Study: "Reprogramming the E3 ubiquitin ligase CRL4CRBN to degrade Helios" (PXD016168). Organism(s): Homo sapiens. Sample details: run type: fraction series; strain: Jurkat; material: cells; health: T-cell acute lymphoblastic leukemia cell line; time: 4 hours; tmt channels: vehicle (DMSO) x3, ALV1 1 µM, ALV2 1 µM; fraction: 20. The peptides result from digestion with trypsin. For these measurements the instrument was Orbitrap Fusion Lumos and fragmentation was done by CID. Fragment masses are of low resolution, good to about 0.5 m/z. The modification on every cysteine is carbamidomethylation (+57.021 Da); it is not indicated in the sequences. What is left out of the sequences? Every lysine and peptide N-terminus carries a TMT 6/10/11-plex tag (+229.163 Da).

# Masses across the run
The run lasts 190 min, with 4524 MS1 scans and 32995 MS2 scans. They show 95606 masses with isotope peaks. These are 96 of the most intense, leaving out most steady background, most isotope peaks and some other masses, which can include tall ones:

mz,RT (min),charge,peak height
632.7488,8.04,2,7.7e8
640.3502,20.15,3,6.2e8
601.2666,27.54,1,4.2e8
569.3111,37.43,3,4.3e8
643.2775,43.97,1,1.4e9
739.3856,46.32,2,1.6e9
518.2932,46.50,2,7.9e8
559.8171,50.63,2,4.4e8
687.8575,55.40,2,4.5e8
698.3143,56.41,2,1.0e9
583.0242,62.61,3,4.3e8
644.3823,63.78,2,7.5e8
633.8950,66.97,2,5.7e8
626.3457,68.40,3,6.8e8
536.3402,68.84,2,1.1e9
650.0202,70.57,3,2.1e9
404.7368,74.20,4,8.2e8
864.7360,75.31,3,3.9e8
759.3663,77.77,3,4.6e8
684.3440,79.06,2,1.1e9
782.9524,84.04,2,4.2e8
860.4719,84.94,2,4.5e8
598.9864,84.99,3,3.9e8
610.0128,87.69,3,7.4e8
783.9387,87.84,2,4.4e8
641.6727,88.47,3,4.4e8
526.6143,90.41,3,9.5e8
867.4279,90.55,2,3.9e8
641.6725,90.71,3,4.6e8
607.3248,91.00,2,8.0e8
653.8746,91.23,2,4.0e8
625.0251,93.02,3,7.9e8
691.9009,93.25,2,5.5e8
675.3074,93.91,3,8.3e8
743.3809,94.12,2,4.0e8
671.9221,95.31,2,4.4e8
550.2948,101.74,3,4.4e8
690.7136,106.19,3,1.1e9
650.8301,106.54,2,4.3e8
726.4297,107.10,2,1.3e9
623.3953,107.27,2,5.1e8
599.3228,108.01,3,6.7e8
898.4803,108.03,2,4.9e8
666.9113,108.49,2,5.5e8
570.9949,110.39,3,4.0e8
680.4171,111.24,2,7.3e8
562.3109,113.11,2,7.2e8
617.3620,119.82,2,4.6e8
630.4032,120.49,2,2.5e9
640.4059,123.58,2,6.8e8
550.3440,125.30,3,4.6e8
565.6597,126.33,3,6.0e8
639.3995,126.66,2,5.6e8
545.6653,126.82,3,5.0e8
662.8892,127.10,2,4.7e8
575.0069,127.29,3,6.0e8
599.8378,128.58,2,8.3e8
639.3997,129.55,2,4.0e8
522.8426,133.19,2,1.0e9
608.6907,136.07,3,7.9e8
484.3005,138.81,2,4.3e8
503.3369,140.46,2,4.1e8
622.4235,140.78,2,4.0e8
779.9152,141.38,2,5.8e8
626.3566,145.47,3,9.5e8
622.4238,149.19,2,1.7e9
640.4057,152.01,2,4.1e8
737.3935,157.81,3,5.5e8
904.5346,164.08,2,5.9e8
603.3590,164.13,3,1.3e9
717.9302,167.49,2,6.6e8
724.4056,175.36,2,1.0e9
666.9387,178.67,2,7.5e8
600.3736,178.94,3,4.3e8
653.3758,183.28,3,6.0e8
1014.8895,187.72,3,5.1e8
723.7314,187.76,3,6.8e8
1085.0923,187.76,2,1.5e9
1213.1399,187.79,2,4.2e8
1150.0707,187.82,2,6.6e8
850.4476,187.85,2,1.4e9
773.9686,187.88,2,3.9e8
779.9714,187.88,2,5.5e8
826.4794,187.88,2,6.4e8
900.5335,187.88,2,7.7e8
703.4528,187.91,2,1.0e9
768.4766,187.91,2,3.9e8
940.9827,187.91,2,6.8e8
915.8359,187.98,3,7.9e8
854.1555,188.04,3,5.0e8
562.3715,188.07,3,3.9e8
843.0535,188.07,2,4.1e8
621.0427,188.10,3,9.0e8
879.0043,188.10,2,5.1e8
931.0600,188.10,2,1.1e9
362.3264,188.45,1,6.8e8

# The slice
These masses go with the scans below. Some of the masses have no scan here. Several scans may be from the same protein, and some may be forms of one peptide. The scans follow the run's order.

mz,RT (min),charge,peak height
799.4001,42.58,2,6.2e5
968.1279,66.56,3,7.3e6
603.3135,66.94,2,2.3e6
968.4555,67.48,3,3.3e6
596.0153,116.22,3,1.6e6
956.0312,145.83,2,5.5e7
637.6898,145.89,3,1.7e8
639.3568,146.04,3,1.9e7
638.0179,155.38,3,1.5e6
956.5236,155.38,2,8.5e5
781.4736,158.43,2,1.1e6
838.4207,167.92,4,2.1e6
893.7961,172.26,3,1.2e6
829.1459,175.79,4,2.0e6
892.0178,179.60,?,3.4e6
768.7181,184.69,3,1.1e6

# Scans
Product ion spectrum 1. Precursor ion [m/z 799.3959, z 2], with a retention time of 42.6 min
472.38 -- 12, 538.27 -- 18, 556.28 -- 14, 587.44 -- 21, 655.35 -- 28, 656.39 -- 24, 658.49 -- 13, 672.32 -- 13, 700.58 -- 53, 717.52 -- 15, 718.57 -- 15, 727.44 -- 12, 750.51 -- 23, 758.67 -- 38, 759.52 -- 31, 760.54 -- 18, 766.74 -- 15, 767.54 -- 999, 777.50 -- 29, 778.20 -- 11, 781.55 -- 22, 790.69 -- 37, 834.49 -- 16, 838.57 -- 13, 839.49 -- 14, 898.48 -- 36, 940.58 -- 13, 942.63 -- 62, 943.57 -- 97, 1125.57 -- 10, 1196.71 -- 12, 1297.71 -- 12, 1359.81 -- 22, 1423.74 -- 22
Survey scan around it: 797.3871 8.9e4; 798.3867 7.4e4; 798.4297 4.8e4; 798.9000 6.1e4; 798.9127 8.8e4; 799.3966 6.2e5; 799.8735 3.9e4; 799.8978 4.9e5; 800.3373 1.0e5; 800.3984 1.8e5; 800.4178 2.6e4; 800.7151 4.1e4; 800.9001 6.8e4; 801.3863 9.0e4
Matches:
1. ATANLPSYNM[+15.9949]DR 90%
Marked peaks:
472.38 -- 12 [?], 538.27 -- 18 [?], 556.28 -- 14 [?], 587.44 -- 21 [b4+], 655.35 -- 28 [?], 656.39 -- 24 [?], 658.49 -- 13 [?], 672.32 -- 13 [?], 700.58 -- 53 [b5+], 717.52 -- 15 [?], 718.57 -- 15 [?], 727.44 -- 12 [?], 750.51 -- 23 [?], 758.67 -- 38 [?], 759.52 -- 31 [?], 760.54 -- 18 [?], 766.74 -- 15 [?], 767.54 -- 999 [?], 777.50 -- 29 [?], 778.20 -- 11 [?], 781.55 -- 22 [?], 790.69 -- 37 [precursor-H2O++], 834.49 -- 16 [?], 838.57 -- 13 [?], 839.49 -- 14 [?], 898.48 -- 36 [y7+], 940.58 -- 13 [?], 942.63 -- 62 [?], 943.57 -- 97 [?], 1125.57 -- 10 [?], 1196.71 -- 12 [?], 1297.71 -- 12 [?], 1359.81 -- 22 [?], 1423.74 -- 22 [b11+]

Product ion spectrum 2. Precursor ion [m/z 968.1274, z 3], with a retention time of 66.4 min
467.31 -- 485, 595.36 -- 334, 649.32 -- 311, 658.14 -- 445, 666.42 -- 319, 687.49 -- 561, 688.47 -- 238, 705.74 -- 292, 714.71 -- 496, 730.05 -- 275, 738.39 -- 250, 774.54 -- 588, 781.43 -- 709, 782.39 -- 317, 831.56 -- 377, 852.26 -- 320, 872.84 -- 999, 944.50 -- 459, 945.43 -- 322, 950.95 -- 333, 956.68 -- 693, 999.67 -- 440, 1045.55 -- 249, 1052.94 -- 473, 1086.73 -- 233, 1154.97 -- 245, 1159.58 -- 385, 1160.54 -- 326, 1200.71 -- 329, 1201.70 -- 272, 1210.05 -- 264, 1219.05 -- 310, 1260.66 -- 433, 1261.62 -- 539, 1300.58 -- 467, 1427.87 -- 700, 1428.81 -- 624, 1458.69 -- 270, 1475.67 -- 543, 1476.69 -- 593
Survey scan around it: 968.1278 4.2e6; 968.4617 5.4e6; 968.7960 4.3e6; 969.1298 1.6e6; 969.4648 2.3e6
Matches:
1. SQELSGPASNGGISQTNTYDAQYER 99%
Marked peaks:
467.31 -- 485 [y3+], 595.36 -- 334 [y4+], 649.32 -- 311 [?], 658.14 -- 445 [b12++], 666.42 -- 319 [y5+], 687.49 -- 561 [b4+], 688.47 -- 238 [b4+ isotope], 705.74 -- 292 [b13-H2O++], 714.71 -- 496 [b13++], 730.05 -- 275 [?], 738.39 -- 250 [y12++], 774.54 -- 588 [b5+], 781.43 -- 709 [y6+], 782.39 -- 317 [y6+ isotope], 831.56 -- 377 [b6+], 852.26 -- 320 [y15++], 872.84 -- 999 [b16++], 944.50 -- 459 [y7+], 945.43 -- 322 [y7+ isotope], 950.95 -- 333 [?], 956.68 -- 693 [?], 999.67 -- 440 [b8+], 1045.55 -- 249 [y8+], 1052.94 -- 473 [?], 1086.73 -- 233 [b9+], 1154.97 -- 245 [b21++], 1159.58 -- 385 [y9+], 1160.54 -- 326 [y9+ isotope], 1200.71 -- 329 [b10+], 1201.70 -- 272 [b10+ isotope], 1210.05 -- 264 [b22-H2O++ or b22-NH3++], 1219.05 -- 310 [b22++], 1260.66 -- 433 [y10+], 1261.62 -- 539 [?], 1300.58 -- 467 [b23++], 1427.87 -- 700 [b13+], 1428.81 -- 624 [b13+ isotope], 1458.69 -- 270 [y12-NH3+], 1475.67 -- 543 [y12+], 1476.69 -- 593 [y12+ isotope]

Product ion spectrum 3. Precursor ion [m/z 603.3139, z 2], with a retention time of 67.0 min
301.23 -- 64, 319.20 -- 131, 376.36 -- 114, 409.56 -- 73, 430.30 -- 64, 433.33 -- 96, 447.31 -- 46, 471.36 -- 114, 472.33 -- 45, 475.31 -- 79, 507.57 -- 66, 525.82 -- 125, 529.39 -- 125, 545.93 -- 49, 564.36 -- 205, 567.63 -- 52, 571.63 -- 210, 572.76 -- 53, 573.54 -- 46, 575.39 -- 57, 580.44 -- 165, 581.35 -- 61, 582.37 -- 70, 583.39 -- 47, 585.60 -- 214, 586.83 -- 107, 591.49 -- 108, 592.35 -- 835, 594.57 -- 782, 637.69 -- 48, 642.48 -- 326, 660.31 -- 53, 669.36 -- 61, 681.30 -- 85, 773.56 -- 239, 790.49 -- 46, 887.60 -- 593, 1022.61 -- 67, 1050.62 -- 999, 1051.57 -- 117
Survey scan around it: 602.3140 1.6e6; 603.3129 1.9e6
Matches:
1. AEVIMNYH 99%
Marked peaks:
301.23 -- 64 [?], 319.20 -- 131 [y2+], 376.36 -- 114 [?], 409.56 -- 73 [?], 430.30 -- 64 [b2+], 433.33 -- 96 [y3+], 447.31 -- 46 [?], 471.36 -- 114 [?], 472.33 -- 45 [?], 475.31 -- 79 [?], 507.57 -- 66 [?], 525.82 -- 125 [?], 529.39 -- 125 [b3+], 545.93 -- 49 [?], 564.36 -- 205 [y4+], 567.63 -- 52 [?], 571.63 -- 210 [?], 572.76 -- 53 [?], 573.54 -- 46 [?], 575.39 -- 57 [?], 580.44 -- 165 [?], 581.35 -- 61 [?], 582.37 -- 70 [?], 583.39 -- 47 [?], 585.60 -- 214 [?], 586.83 -- 107 [?], 591.49 -- 108 [?], 592.35 -- 835 [?], 594.57 -- 782 [precursor-H2O++], 637.69 -- 48 [?], 642.48 -- 326 [b4+], 660.31 -- 53 [y5-NH3+], 669.36 -- 61 [?], 681.30 -- 85 [?], 773.56 -- 239 [b5+], 790.49 -- 46 [?], 887.60 -- 593 [b6+], 1022.61 -- 67 [a7+], 1050.62 -- 999 [b7+], 1051.57 -- 117 [b7+ isotope]

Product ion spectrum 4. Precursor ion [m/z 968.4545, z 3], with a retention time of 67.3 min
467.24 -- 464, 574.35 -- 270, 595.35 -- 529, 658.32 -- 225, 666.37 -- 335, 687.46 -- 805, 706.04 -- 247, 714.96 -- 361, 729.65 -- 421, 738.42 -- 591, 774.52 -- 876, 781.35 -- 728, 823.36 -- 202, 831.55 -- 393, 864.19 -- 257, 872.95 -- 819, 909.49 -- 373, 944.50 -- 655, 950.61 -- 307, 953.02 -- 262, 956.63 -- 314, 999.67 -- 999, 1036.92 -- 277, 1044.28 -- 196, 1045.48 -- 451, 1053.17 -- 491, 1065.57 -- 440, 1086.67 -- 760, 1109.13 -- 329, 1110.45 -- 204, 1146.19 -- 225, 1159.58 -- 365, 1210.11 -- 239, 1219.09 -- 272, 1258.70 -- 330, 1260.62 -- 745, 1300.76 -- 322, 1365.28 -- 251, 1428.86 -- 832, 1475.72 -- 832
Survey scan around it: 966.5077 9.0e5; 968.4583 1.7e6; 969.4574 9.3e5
Against scan 2, this peptide measures about 0.98 Da heavier. Recurring here: scan 2's y5+, y6+, y7+, y8+, y9+, y10+, y12+ and y12++.
Matches:
1. SQELSGPASN[+0.9840]GGISQTNTYDAQYER 95%
Marked peaks:
467.24 -- 464 [y3+], 574.35 -- 270 [b3+], 595.35 -- 529 [y4+], 658.32 -- 225 [b12++], 666.37 -- 335 [y5+], 687.46 -- 805 [b4+], 706.04 -- 247 [b13-H2O++], 714.96 -- 361 [b13++], 729.65 -- 421 [?], 738.42 -- 591 [y12++], 774.52 -- 876 [b5+], 781.35 -- 728 [y6+], 823.36 -- 202 [y14++], 831.55 -- 393 [b6+], 864.19 -- 257 [b16-H2O++], 872.95 -- 819 [b16++], 909.49 -- 373 [y16++], 944.50 -- 655 [y7+], 950.61 -- 307 [?], 953.02 -- 262 [y17++], 956.63 -- 314 [?], 999.67 -- 999 [b8+], 1036.92 -- 277 [y19++], 1044.28 -- 196 [?], 1045.48 -- 451 [y8+], 1053.17 -- 491 [b19-H2O++], 1065.57 -- 440 [y20++], 1086.67 -- 760 [b9+], 1109.13 -- 329 [y21++], 1110.45 -- 204 [b20-H2O++], 1146.19 -- 225 [b21-H2O++], 1159.58 -- 365 [y9+], 1210.11 -- 239 [b22-H2O++], 1219.09 -- 272 [b22++], 1258.70 -- 330 [b11+], 1260.62 -- 745 [y10+], 1300.76 -- 322 [b23++], 1365.28 -- 251 [b24++], 1428.86 -- 832 [b13+], 1475.72 -- 832 [y12+]

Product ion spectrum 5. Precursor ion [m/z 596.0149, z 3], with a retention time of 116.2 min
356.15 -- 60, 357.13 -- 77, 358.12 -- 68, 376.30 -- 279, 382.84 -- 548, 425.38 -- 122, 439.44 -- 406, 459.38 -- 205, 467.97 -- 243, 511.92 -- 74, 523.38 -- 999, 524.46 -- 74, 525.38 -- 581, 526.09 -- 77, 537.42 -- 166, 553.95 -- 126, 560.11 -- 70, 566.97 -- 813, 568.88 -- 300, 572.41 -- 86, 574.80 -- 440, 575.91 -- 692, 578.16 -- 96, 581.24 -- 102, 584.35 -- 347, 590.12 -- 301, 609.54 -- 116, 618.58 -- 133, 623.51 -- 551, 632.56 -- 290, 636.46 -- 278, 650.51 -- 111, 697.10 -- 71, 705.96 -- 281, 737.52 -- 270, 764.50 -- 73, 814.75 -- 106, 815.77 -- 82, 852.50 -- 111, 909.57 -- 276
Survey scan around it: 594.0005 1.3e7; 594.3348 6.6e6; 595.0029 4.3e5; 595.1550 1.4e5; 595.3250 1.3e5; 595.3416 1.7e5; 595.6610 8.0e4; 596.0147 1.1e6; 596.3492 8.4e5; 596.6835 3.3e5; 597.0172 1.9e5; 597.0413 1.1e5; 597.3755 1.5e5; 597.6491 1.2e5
Matches:
1. GLHLNLGDTIM[+15.9949]K 99%
Marked peaks:
356.15 -- 60 [?], 357.13 -- 77 [?], 358.12 -- 68 [?], 376.30 -- 279 [y1+], 382.84 -- 548 [b5++], 425.38 -- 122 [?], 439.44 -- 406 [b6++], 459.38 -- 205 [?], 467.97 -- 243 [b7++], 511.92 -- 74 [y7++], 523.38 -- 999 [y2+], 524.46 -- 74 [y2+ isotope], 525.38 -- 581 [b8++], 526.09 -- 77 [?], 537.42 -- 166 [b3+], 553.95 -- 126 [?], 560.11 -- 70 [y8-H2O++], 566.97 -- 813 [b9-H2O++], 568.88 -- 300 [y8++], 572.41 -- 86 [?], 574.80 -- 440 [?], 575.91 -- 692 [b9++], 578.16 -- 96 [?], 581.24 -- 102 [?], 584.35 -- 347 [?], 590.12 -- 301 [precursor-H2O+++], 609.54 -- 116 [?], 618.58 -- 133 [?], 623.51 -- 551 [b10-H2O++], 632.56 -- 290 [b10++ or b4-H2O+], 636.46 -- 278 [y3+], 650.51 -- 111 [b4+], 697.10 -- 71 [b11-H2O++], 705.96 -- 281 [b11++], 737.52 -- 270 [y4+], 764.50 -- 73 [b5+], 814.75 -- 106 [?], 815.77 -- 82 [?], 852.50 -- 111 [y5+], 909.57 -- 276 [y6+]

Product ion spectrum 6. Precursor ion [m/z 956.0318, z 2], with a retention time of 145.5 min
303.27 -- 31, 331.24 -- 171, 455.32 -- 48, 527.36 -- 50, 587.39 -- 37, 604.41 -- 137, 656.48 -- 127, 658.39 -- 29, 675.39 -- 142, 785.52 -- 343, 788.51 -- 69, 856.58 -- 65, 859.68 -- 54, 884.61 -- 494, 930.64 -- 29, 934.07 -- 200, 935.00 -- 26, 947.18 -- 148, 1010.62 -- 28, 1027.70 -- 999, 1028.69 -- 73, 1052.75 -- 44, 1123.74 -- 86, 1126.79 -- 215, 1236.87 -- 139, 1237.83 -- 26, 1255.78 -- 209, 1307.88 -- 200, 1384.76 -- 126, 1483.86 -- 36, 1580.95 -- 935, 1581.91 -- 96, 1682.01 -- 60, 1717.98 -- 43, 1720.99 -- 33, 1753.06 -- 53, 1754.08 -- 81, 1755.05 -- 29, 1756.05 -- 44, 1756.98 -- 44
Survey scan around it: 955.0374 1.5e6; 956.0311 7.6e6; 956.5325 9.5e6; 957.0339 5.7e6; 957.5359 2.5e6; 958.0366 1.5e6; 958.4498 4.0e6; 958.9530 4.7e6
Matches:
1. TPVEEVPAAIAPFQGR 99%
Marked peaks:
303.27 -- 31 [a1+], 331.24 -- 171 [b1+], 455.32 -- 48 [?], 527.36 -- 50 [b3+], 587.39 -- 37 [y5-NH3+], 604.41 -- 137 [y5+], 656.48 -- 127 [b4+], 658.39 -- 29 [y6-NH3+], 675.39 -- 142 [y6+], 785.52 -- 343 [b5+], 788.51 -- 69 [y7+], 856.58 -- 65 [a6+], 859.68 -- 54 [y8+], 884.61 -- 494 [b6+], 930.64 -- 29 [y9+], 934.07 -- 200 [?], 935.00 -- 26 [?], 947.18 -- 148 [precursor-H2O++], 1010.62 -- 28 [y10-NH3+], 1027.70 -- 999 [y10+], 1028.69 -- 73 [y10+ isotope], 1052.75 -- 44 [b8+], 1123.74 -- 86 [b9+], 1126.79 -- 215 [y11+], 1236.87 -- 139 [b10+], 1237.83 -- 26 [?], 1255.78 -- 209 [y12+], 1307.88 -- 200 [b11+], 1384.76 -- 126 [y13+], 1483.86 -- 36 [y14+], 1580.95 -- 935 [y15+], 1581.91 -- 96 [y15+ isotope], 1682.01 -- 60 [?], 1717.98 -- 43 [?], 1720.99 -- 33 [?], 1753.06 -- 53 [?], 1754.08 -- 81 [?], 1755.05 -- 29 [?], 1756.05 -- 44 [?], 1756.98 -- 44 [?]

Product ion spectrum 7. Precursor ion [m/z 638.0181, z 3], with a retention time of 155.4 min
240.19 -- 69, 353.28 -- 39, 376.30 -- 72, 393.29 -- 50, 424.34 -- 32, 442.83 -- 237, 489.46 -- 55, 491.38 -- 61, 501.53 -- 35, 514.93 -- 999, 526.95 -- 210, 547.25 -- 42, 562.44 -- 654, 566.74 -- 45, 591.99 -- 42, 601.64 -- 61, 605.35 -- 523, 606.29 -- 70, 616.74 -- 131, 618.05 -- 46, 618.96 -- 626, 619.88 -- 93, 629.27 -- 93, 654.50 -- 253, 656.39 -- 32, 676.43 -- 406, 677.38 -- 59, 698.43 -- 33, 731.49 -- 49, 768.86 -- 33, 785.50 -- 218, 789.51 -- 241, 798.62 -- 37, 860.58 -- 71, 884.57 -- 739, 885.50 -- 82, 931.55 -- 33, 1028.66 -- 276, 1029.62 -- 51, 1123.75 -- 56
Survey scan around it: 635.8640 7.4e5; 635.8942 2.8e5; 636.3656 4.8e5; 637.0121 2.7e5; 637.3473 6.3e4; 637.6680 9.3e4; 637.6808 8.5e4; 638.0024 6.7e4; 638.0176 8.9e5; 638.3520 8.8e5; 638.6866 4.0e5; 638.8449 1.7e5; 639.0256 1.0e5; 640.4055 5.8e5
Compared with scan 6, this peptide measures about 0.98 Da heavier. Recurring here: that scan's b4+, b5+, b6+ and b9+.
Matches:
1. TPVEEVPAAIAPFQ[+0.9840]GR 90%
Marked peaks:
240.19 -- 69 [?], 353.28 -- 39 [?], 376.30 -- 72 [?], 393.29 -- 50 [?], 424.34 -- 32 [?], 442.83 -- 237 [b6++], 489.46 -- 55 [?], 491.38 -- 61 [?], 501.53 -- 35 [?], 514.93 -- 999 [y10++], 526.95 -- 210 [b8++], 547.25 -- 42 [?], 562.44 -- 654 [b9++], 566.74 -- 45 [?], 591.99 -- 42 [?], 601.64 -- 61 [?], 605.35 -- 523 [y5+], 606.29 -- 70 [y5+ isotope], 616.74 -- 131 [?], 618.05 -- 46 [?], 618.96 -- 626 [b10++], 619.88 -- 93 [?], 629.27 -- 93 [y12++], 654.50 -- 253 [b11++], 656.39 -- 32 [b4+], 676.43 -- 406 [y6+], 677.38 -- 59 [y6+ isotope], 698.43 -- 33 [?], 731.49 -- 49 [?], 768.86 -- 33 [?], 785.50 -- 218 [b5+], 789.51 -- 241 [y7+], 798.62 -- 37 [?], 860.58 -- 71 [y8+], 884.57 -- 739 [b6+], 885.50 -- 82 [b6+ isotope], 931.55 -- 33 [y9+], 1028.66 -- 276 [y10+], 1029.62 -- 51 [y10+ isotope], 1123.75 -- 56 [b9+]

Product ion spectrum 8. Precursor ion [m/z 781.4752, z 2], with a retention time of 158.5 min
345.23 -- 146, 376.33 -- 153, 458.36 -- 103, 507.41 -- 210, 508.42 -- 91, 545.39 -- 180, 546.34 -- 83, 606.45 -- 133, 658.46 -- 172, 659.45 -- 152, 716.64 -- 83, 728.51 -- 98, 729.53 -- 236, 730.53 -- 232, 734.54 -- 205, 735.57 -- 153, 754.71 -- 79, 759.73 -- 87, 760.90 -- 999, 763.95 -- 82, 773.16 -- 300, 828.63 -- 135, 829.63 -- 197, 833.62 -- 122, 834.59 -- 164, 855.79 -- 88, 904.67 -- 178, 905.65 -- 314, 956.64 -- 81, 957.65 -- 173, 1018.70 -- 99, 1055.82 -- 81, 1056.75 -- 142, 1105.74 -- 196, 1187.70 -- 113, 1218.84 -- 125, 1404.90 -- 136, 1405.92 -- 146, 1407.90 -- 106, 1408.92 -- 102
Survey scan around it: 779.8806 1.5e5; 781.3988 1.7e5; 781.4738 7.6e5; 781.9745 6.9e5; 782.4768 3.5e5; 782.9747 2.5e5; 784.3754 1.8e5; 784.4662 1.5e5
Matches:
1. DLSIAVQVMK 99%
Marked peaks:
345.23 -- 146 [b1+], 376.33 -- 153 [y1+], 458.36 -- 103 [b2+], 507.41 -- 210 [y2+], 508.42 -- 91 [y2+ isotope], 545.39 -- 180 [b3+], 546.34 -- 83 [b3+ isotope], 606.45 -- 133 [y3+], 658.46 -- 172 [b4+], 659.45 -- 152 [?], 716.64 -- 83 [?], 728.51 -- 98 [?], 729.53 -- 236 [b5+], 730.53 -- 232 [?], 734.54 -- 205 [y4+], 735.57 -- 153 [?], 754.71 -- 79 [?], 759.73 -- 87 [?], 760.90 -- 999 [?], 763.95 -- 82 [?], 773.16 -- 300 [?], 828.63 -- 135 [b6+], 829.63 -- 197 [?], 833.62 -- 122 [y5+], 834.59 -- 164 [?], 855.79 -- 88 [?], 904.67 -- 178 [y6+], 905.65 -- 314 [?], 956.64 -- 81 [b7+], 957.65 -- 173 [?], 1018.70 -- 99 [?], 1055.82 -- 81 [b8+], 1056.75 -- 142 [?], 1105.74 -- 196 [?], 1187.70 -- 113 [?], 1218.84 -- 125 [?], 1404.90 -- 136 [?], 1405.92 -- 146 [?], 1407.90 -- 106 [?], 1408.92 -- 102 [?]

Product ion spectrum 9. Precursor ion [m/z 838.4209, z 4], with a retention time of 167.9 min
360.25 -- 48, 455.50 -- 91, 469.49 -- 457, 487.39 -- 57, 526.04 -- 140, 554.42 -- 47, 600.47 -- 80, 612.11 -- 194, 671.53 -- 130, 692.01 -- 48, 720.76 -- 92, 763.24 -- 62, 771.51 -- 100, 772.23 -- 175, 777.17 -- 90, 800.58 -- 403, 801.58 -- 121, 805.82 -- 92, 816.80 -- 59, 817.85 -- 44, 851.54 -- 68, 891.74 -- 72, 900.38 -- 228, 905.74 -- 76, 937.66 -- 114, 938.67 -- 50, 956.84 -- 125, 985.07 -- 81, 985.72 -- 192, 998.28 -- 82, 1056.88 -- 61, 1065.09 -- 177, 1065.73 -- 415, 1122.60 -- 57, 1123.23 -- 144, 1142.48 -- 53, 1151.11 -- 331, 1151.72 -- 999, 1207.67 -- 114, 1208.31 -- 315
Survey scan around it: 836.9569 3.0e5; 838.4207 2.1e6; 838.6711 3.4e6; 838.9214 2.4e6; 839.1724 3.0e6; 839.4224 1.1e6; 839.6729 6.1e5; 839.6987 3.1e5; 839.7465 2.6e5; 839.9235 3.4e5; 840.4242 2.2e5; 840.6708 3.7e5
Matches:
1. EQLAEHLGDCGLQEGWLLVCRPAEGGAR 90%
Marked peaks:
360.25 -- 48 [y4+], 455.50 -- 91 [?], 469.49 -- 457 [b6++], 487.39 -- 57 [b2+], 526.04 -- 140 [b7++], 554.42 -- 47 [b8++], 600.47 -- 80 [b3+], 612.11 -- 194 [b9++], 671.53 -- 130 [b4+], 692.01 -- 48 [b10++], 720.76 -- 92 [b11++], 763.24 -- 62 [?], 771.51 -- 100 [y14++], 772.23 -- 175 [?], 777.17 -- 90 [b12++], 800.58 -- 403 [b5+], 801.58 -- 121 [b5+ isotope], 805.82 -- 92 [y22+++], 816.80 -- 59 [?], 817.85 -- 44 [?], 851.54 -- 68 [y23+++], 891.74 -- 72 [?], 900.38 -- 228 [y16++], 905.74 -- 76 [b14++], 937.66 -- 114 [b6+], 938.67 -- 50 [b6+ isotope], 956.84 -- 125 [y17++], 985.07 -- 81 [y18++], 985.72 -- 192 [?], 998.28 -- 82 [b24+++ or y27+++], 1056.88 -- 61 [?], 1065.09 -- 177 [y19++], 1065.73 -- 415 [?], 1122.60 -- 57 [y20++], 1123.23 -- 144 [?], 1142.48 -- 53 [?], 1151.11 -- 331 [y21++], 1151.72 -- 999 [?], 1207.67 -- 114 [y22++], 1208.31 -- 315 [?]

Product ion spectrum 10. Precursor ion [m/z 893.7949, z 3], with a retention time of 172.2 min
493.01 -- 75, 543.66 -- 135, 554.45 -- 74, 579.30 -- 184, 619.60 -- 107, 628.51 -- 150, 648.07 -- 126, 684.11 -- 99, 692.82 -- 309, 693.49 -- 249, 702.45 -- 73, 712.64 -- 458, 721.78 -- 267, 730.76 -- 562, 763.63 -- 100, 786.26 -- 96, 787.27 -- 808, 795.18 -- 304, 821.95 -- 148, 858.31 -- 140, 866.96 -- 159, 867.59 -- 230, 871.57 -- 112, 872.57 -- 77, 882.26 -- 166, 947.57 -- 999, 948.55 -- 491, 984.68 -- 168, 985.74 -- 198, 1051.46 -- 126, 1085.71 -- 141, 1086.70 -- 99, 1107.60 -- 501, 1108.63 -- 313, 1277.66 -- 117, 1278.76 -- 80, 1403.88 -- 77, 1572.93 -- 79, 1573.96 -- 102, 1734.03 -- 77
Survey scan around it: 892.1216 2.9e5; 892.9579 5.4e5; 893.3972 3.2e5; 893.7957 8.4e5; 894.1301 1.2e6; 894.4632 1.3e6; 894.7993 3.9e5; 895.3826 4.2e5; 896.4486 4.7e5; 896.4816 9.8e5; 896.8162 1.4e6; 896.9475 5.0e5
Matches:
1. AIQESLLTSTEGLCPSALSETSR 90%
Marked peaks:
493.01 -- 75 [b7++], 543.66 -- 135 [b8++], 554.45 -- 74 [y10++], 579.30 -- 184 [y5+], 619.60 -- 107 [?], 628.51 -- 150 [?], 648.07 -- 126 [?], 684.11 -- 99 [?], 692.82 -- 309 [b11-H2O++], 693.49 -- 249 [?], 702.45 -- 73 [?], 712.64 -- 458 [?], 721.78 -- 267 [?], 730.76 -- 562 [b12++], 763.63 -- 100 [y7+], 786.26 -- 96 [?], 787.27 -- 808 [b13++], 795.18 -- 304 [?], 821.95 -- 148 [?], 858.31 -- 140 [b14-H2O++], 866.96 -- 159 [b14++], 867.59 -- 230 [?], 871.57 -- 112 [b6+], 872.57 -- 77 [b6+ isotope], 882.26 -- 166 [?], 947.57 -- 999 [y9+], 948.55 -- 491 [y9+ isotope], 984.68 -- 168 [b7+], 985.74 -- 198 [b17-H2O++], 1051.46 -- 126 [b18++], 1085.71 -- 141 [b8+], 1086.70 -- 99 [b8+ isotope], 1107.60 -- 501 [y10+], 1108.63 -- 313 [y10+ isotope], 1277.66 -- 117 [y12+], 1278.76 -- 80 [y12+ isotope], 1403.88 -- 77 [?], 1572.93 -- 79 [b13+], 1573.96 -- 102 [?], 1734.03 -- 77 [?]

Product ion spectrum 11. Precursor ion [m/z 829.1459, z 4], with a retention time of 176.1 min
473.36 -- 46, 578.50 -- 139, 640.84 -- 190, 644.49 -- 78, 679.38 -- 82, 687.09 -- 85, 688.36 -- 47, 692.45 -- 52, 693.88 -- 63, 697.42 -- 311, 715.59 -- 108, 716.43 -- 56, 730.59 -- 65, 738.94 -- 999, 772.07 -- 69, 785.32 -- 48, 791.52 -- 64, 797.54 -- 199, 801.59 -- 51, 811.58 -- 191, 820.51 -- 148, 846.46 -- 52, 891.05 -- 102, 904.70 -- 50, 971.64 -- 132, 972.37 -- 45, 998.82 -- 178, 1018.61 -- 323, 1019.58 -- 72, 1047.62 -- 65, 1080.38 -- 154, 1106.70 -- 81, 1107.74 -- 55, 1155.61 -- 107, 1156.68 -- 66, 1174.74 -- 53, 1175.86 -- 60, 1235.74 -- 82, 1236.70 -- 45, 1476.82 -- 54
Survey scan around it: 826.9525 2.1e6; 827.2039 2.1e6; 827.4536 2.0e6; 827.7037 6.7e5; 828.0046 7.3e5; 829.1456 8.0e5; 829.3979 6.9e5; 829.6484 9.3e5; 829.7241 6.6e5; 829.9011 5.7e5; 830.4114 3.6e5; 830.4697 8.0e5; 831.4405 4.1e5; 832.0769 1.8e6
Matches: unknown

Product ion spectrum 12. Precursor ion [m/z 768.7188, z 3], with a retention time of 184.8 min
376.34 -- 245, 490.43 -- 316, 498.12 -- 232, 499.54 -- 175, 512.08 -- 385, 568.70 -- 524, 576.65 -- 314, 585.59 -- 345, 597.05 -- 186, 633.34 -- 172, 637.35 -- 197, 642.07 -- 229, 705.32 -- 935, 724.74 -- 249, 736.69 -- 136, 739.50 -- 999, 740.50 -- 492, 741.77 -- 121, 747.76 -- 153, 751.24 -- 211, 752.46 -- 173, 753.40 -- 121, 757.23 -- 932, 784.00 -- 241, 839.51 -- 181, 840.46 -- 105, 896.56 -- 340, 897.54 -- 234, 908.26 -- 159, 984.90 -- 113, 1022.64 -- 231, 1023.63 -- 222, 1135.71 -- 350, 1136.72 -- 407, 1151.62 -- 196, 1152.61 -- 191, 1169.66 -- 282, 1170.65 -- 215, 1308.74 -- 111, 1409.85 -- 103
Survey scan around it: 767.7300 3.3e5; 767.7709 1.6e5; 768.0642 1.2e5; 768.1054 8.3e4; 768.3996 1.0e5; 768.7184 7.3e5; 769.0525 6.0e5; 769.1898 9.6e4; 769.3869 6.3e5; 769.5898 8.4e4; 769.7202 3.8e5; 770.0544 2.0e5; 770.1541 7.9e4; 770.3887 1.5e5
Matches:
1. SFFQPWLGDTGSDM[+15.9949]NK 99%
Marked peaks:
376.34 -- 245 [y1+], 490.43 -- 316 [y2+], 498.12 -- 232 [?], 499.54 -- 175 [y7++], 512.08 -- 385 [b6++], 568.70 -- 524 [?], 576.65 -- 314 [?], 585.59 -- 345 [y9++], 597.05 -- 186 [b8++], 633.34 -- 172 [?], 637.35 -- 197 [y3+], 642.07 -- 229 [y10++], 705.32 -- 935 [b10++], 724.74 -- 249 [b11-H2O++], 736.69 -- 136 [?], 739.50 -- 999 [b4+], 740.50 -- 492 [b4+ isotope], 741.77 -- 121 [?], 747.76 -- 153 [?], 751.24 -- 211 [?], 752.46 -- 173 [y4+], 753.40 -- 121 [?], 757.23 -- 932 [?], 784.00 -- 241 [?], 839.51 -- 181 [y5+], 840.46 -- 105 [y5+ isotope], 896.56 -- 340 [y6+], 897.54 -- 234 [y6+ isotope], 908.26 -- 159 [b14++], 984.90 -- 113 [?], 1022.64 -- 231 [b6+], 1023.63 -- 222 [?], 1135.71 -- 350 [b7+], 1136.72 -- 407 [?], 1151.62 -- 196 [y9-H2O+], 1152.61 -- 191 [?], 1169.66 -- 282 [y9+], 1170.65 -- 215 [y9+ isotope], 1308.74 -- 111 [?], 1409.85 -- 103 [?]

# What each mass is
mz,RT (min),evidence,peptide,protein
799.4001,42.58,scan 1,ATANLPSYNM[+15.9949]DR,UBAC1
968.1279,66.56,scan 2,SQELSGPASNGGISQTNTYDAQYER,ANKRD13A
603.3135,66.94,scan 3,AEVIMNYH,SF3B3
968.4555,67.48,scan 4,SQELSGPASN[+0.9840]GGISQTNTYDAQYER,ANKRD13A
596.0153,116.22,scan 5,GLHLNLGDTIM[+15.9949]K,DDX60
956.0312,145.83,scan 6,TPVEEVPAAIAPFQGR,SF3B3
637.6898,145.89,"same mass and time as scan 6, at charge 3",TPVEEVPAAIAPFQGR,SF3B3
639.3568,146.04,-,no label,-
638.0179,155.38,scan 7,TPVEEVPAAIAPFQ[+0.9840]GR,SF3B3
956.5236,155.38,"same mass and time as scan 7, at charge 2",TPVEEVPAAIAPFQ[+0.9840]GR,SF3B3
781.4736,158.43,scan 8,DLSIAVQVMK,DDX60
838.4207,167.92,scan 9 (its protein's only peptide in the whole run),EQLAEHLGDCGLQEGWLLVCRPAEGGAR,HECTD3 (rests on one peptide)
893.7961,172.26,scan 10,AIQESLLTSTEGLCPSALSETSR,ANKRD13A
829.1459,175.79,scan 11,no label,-
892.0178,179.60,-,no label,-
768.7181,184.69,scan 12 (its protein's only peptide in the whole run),SFFQPWLGDTGSDM[+15.9949]NK,CEP78 (rests on one peptide)

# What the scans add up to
- Scans 2, 4 and 10: 2 peptides of Ankyrin repeat domain-containing protein 13A (ANKRD13A, Q8IZ07). These scans cover residues 502-549 of its 590 residues.
- Scans 3, 6 and 7: 2 peptides of Splicing factor 3B subunit 3 (SF3B3, Q15393). These scans cover residues 943-958 and 1089-1096 of its 1217 residues.
- Scans 5 and 8: 2 peptides of Probable ATP-dependent RNA helicase DDX60 (DDX60, Q8IY21). These scans cover residues 395-406 and 665-674 of its 1712 residues.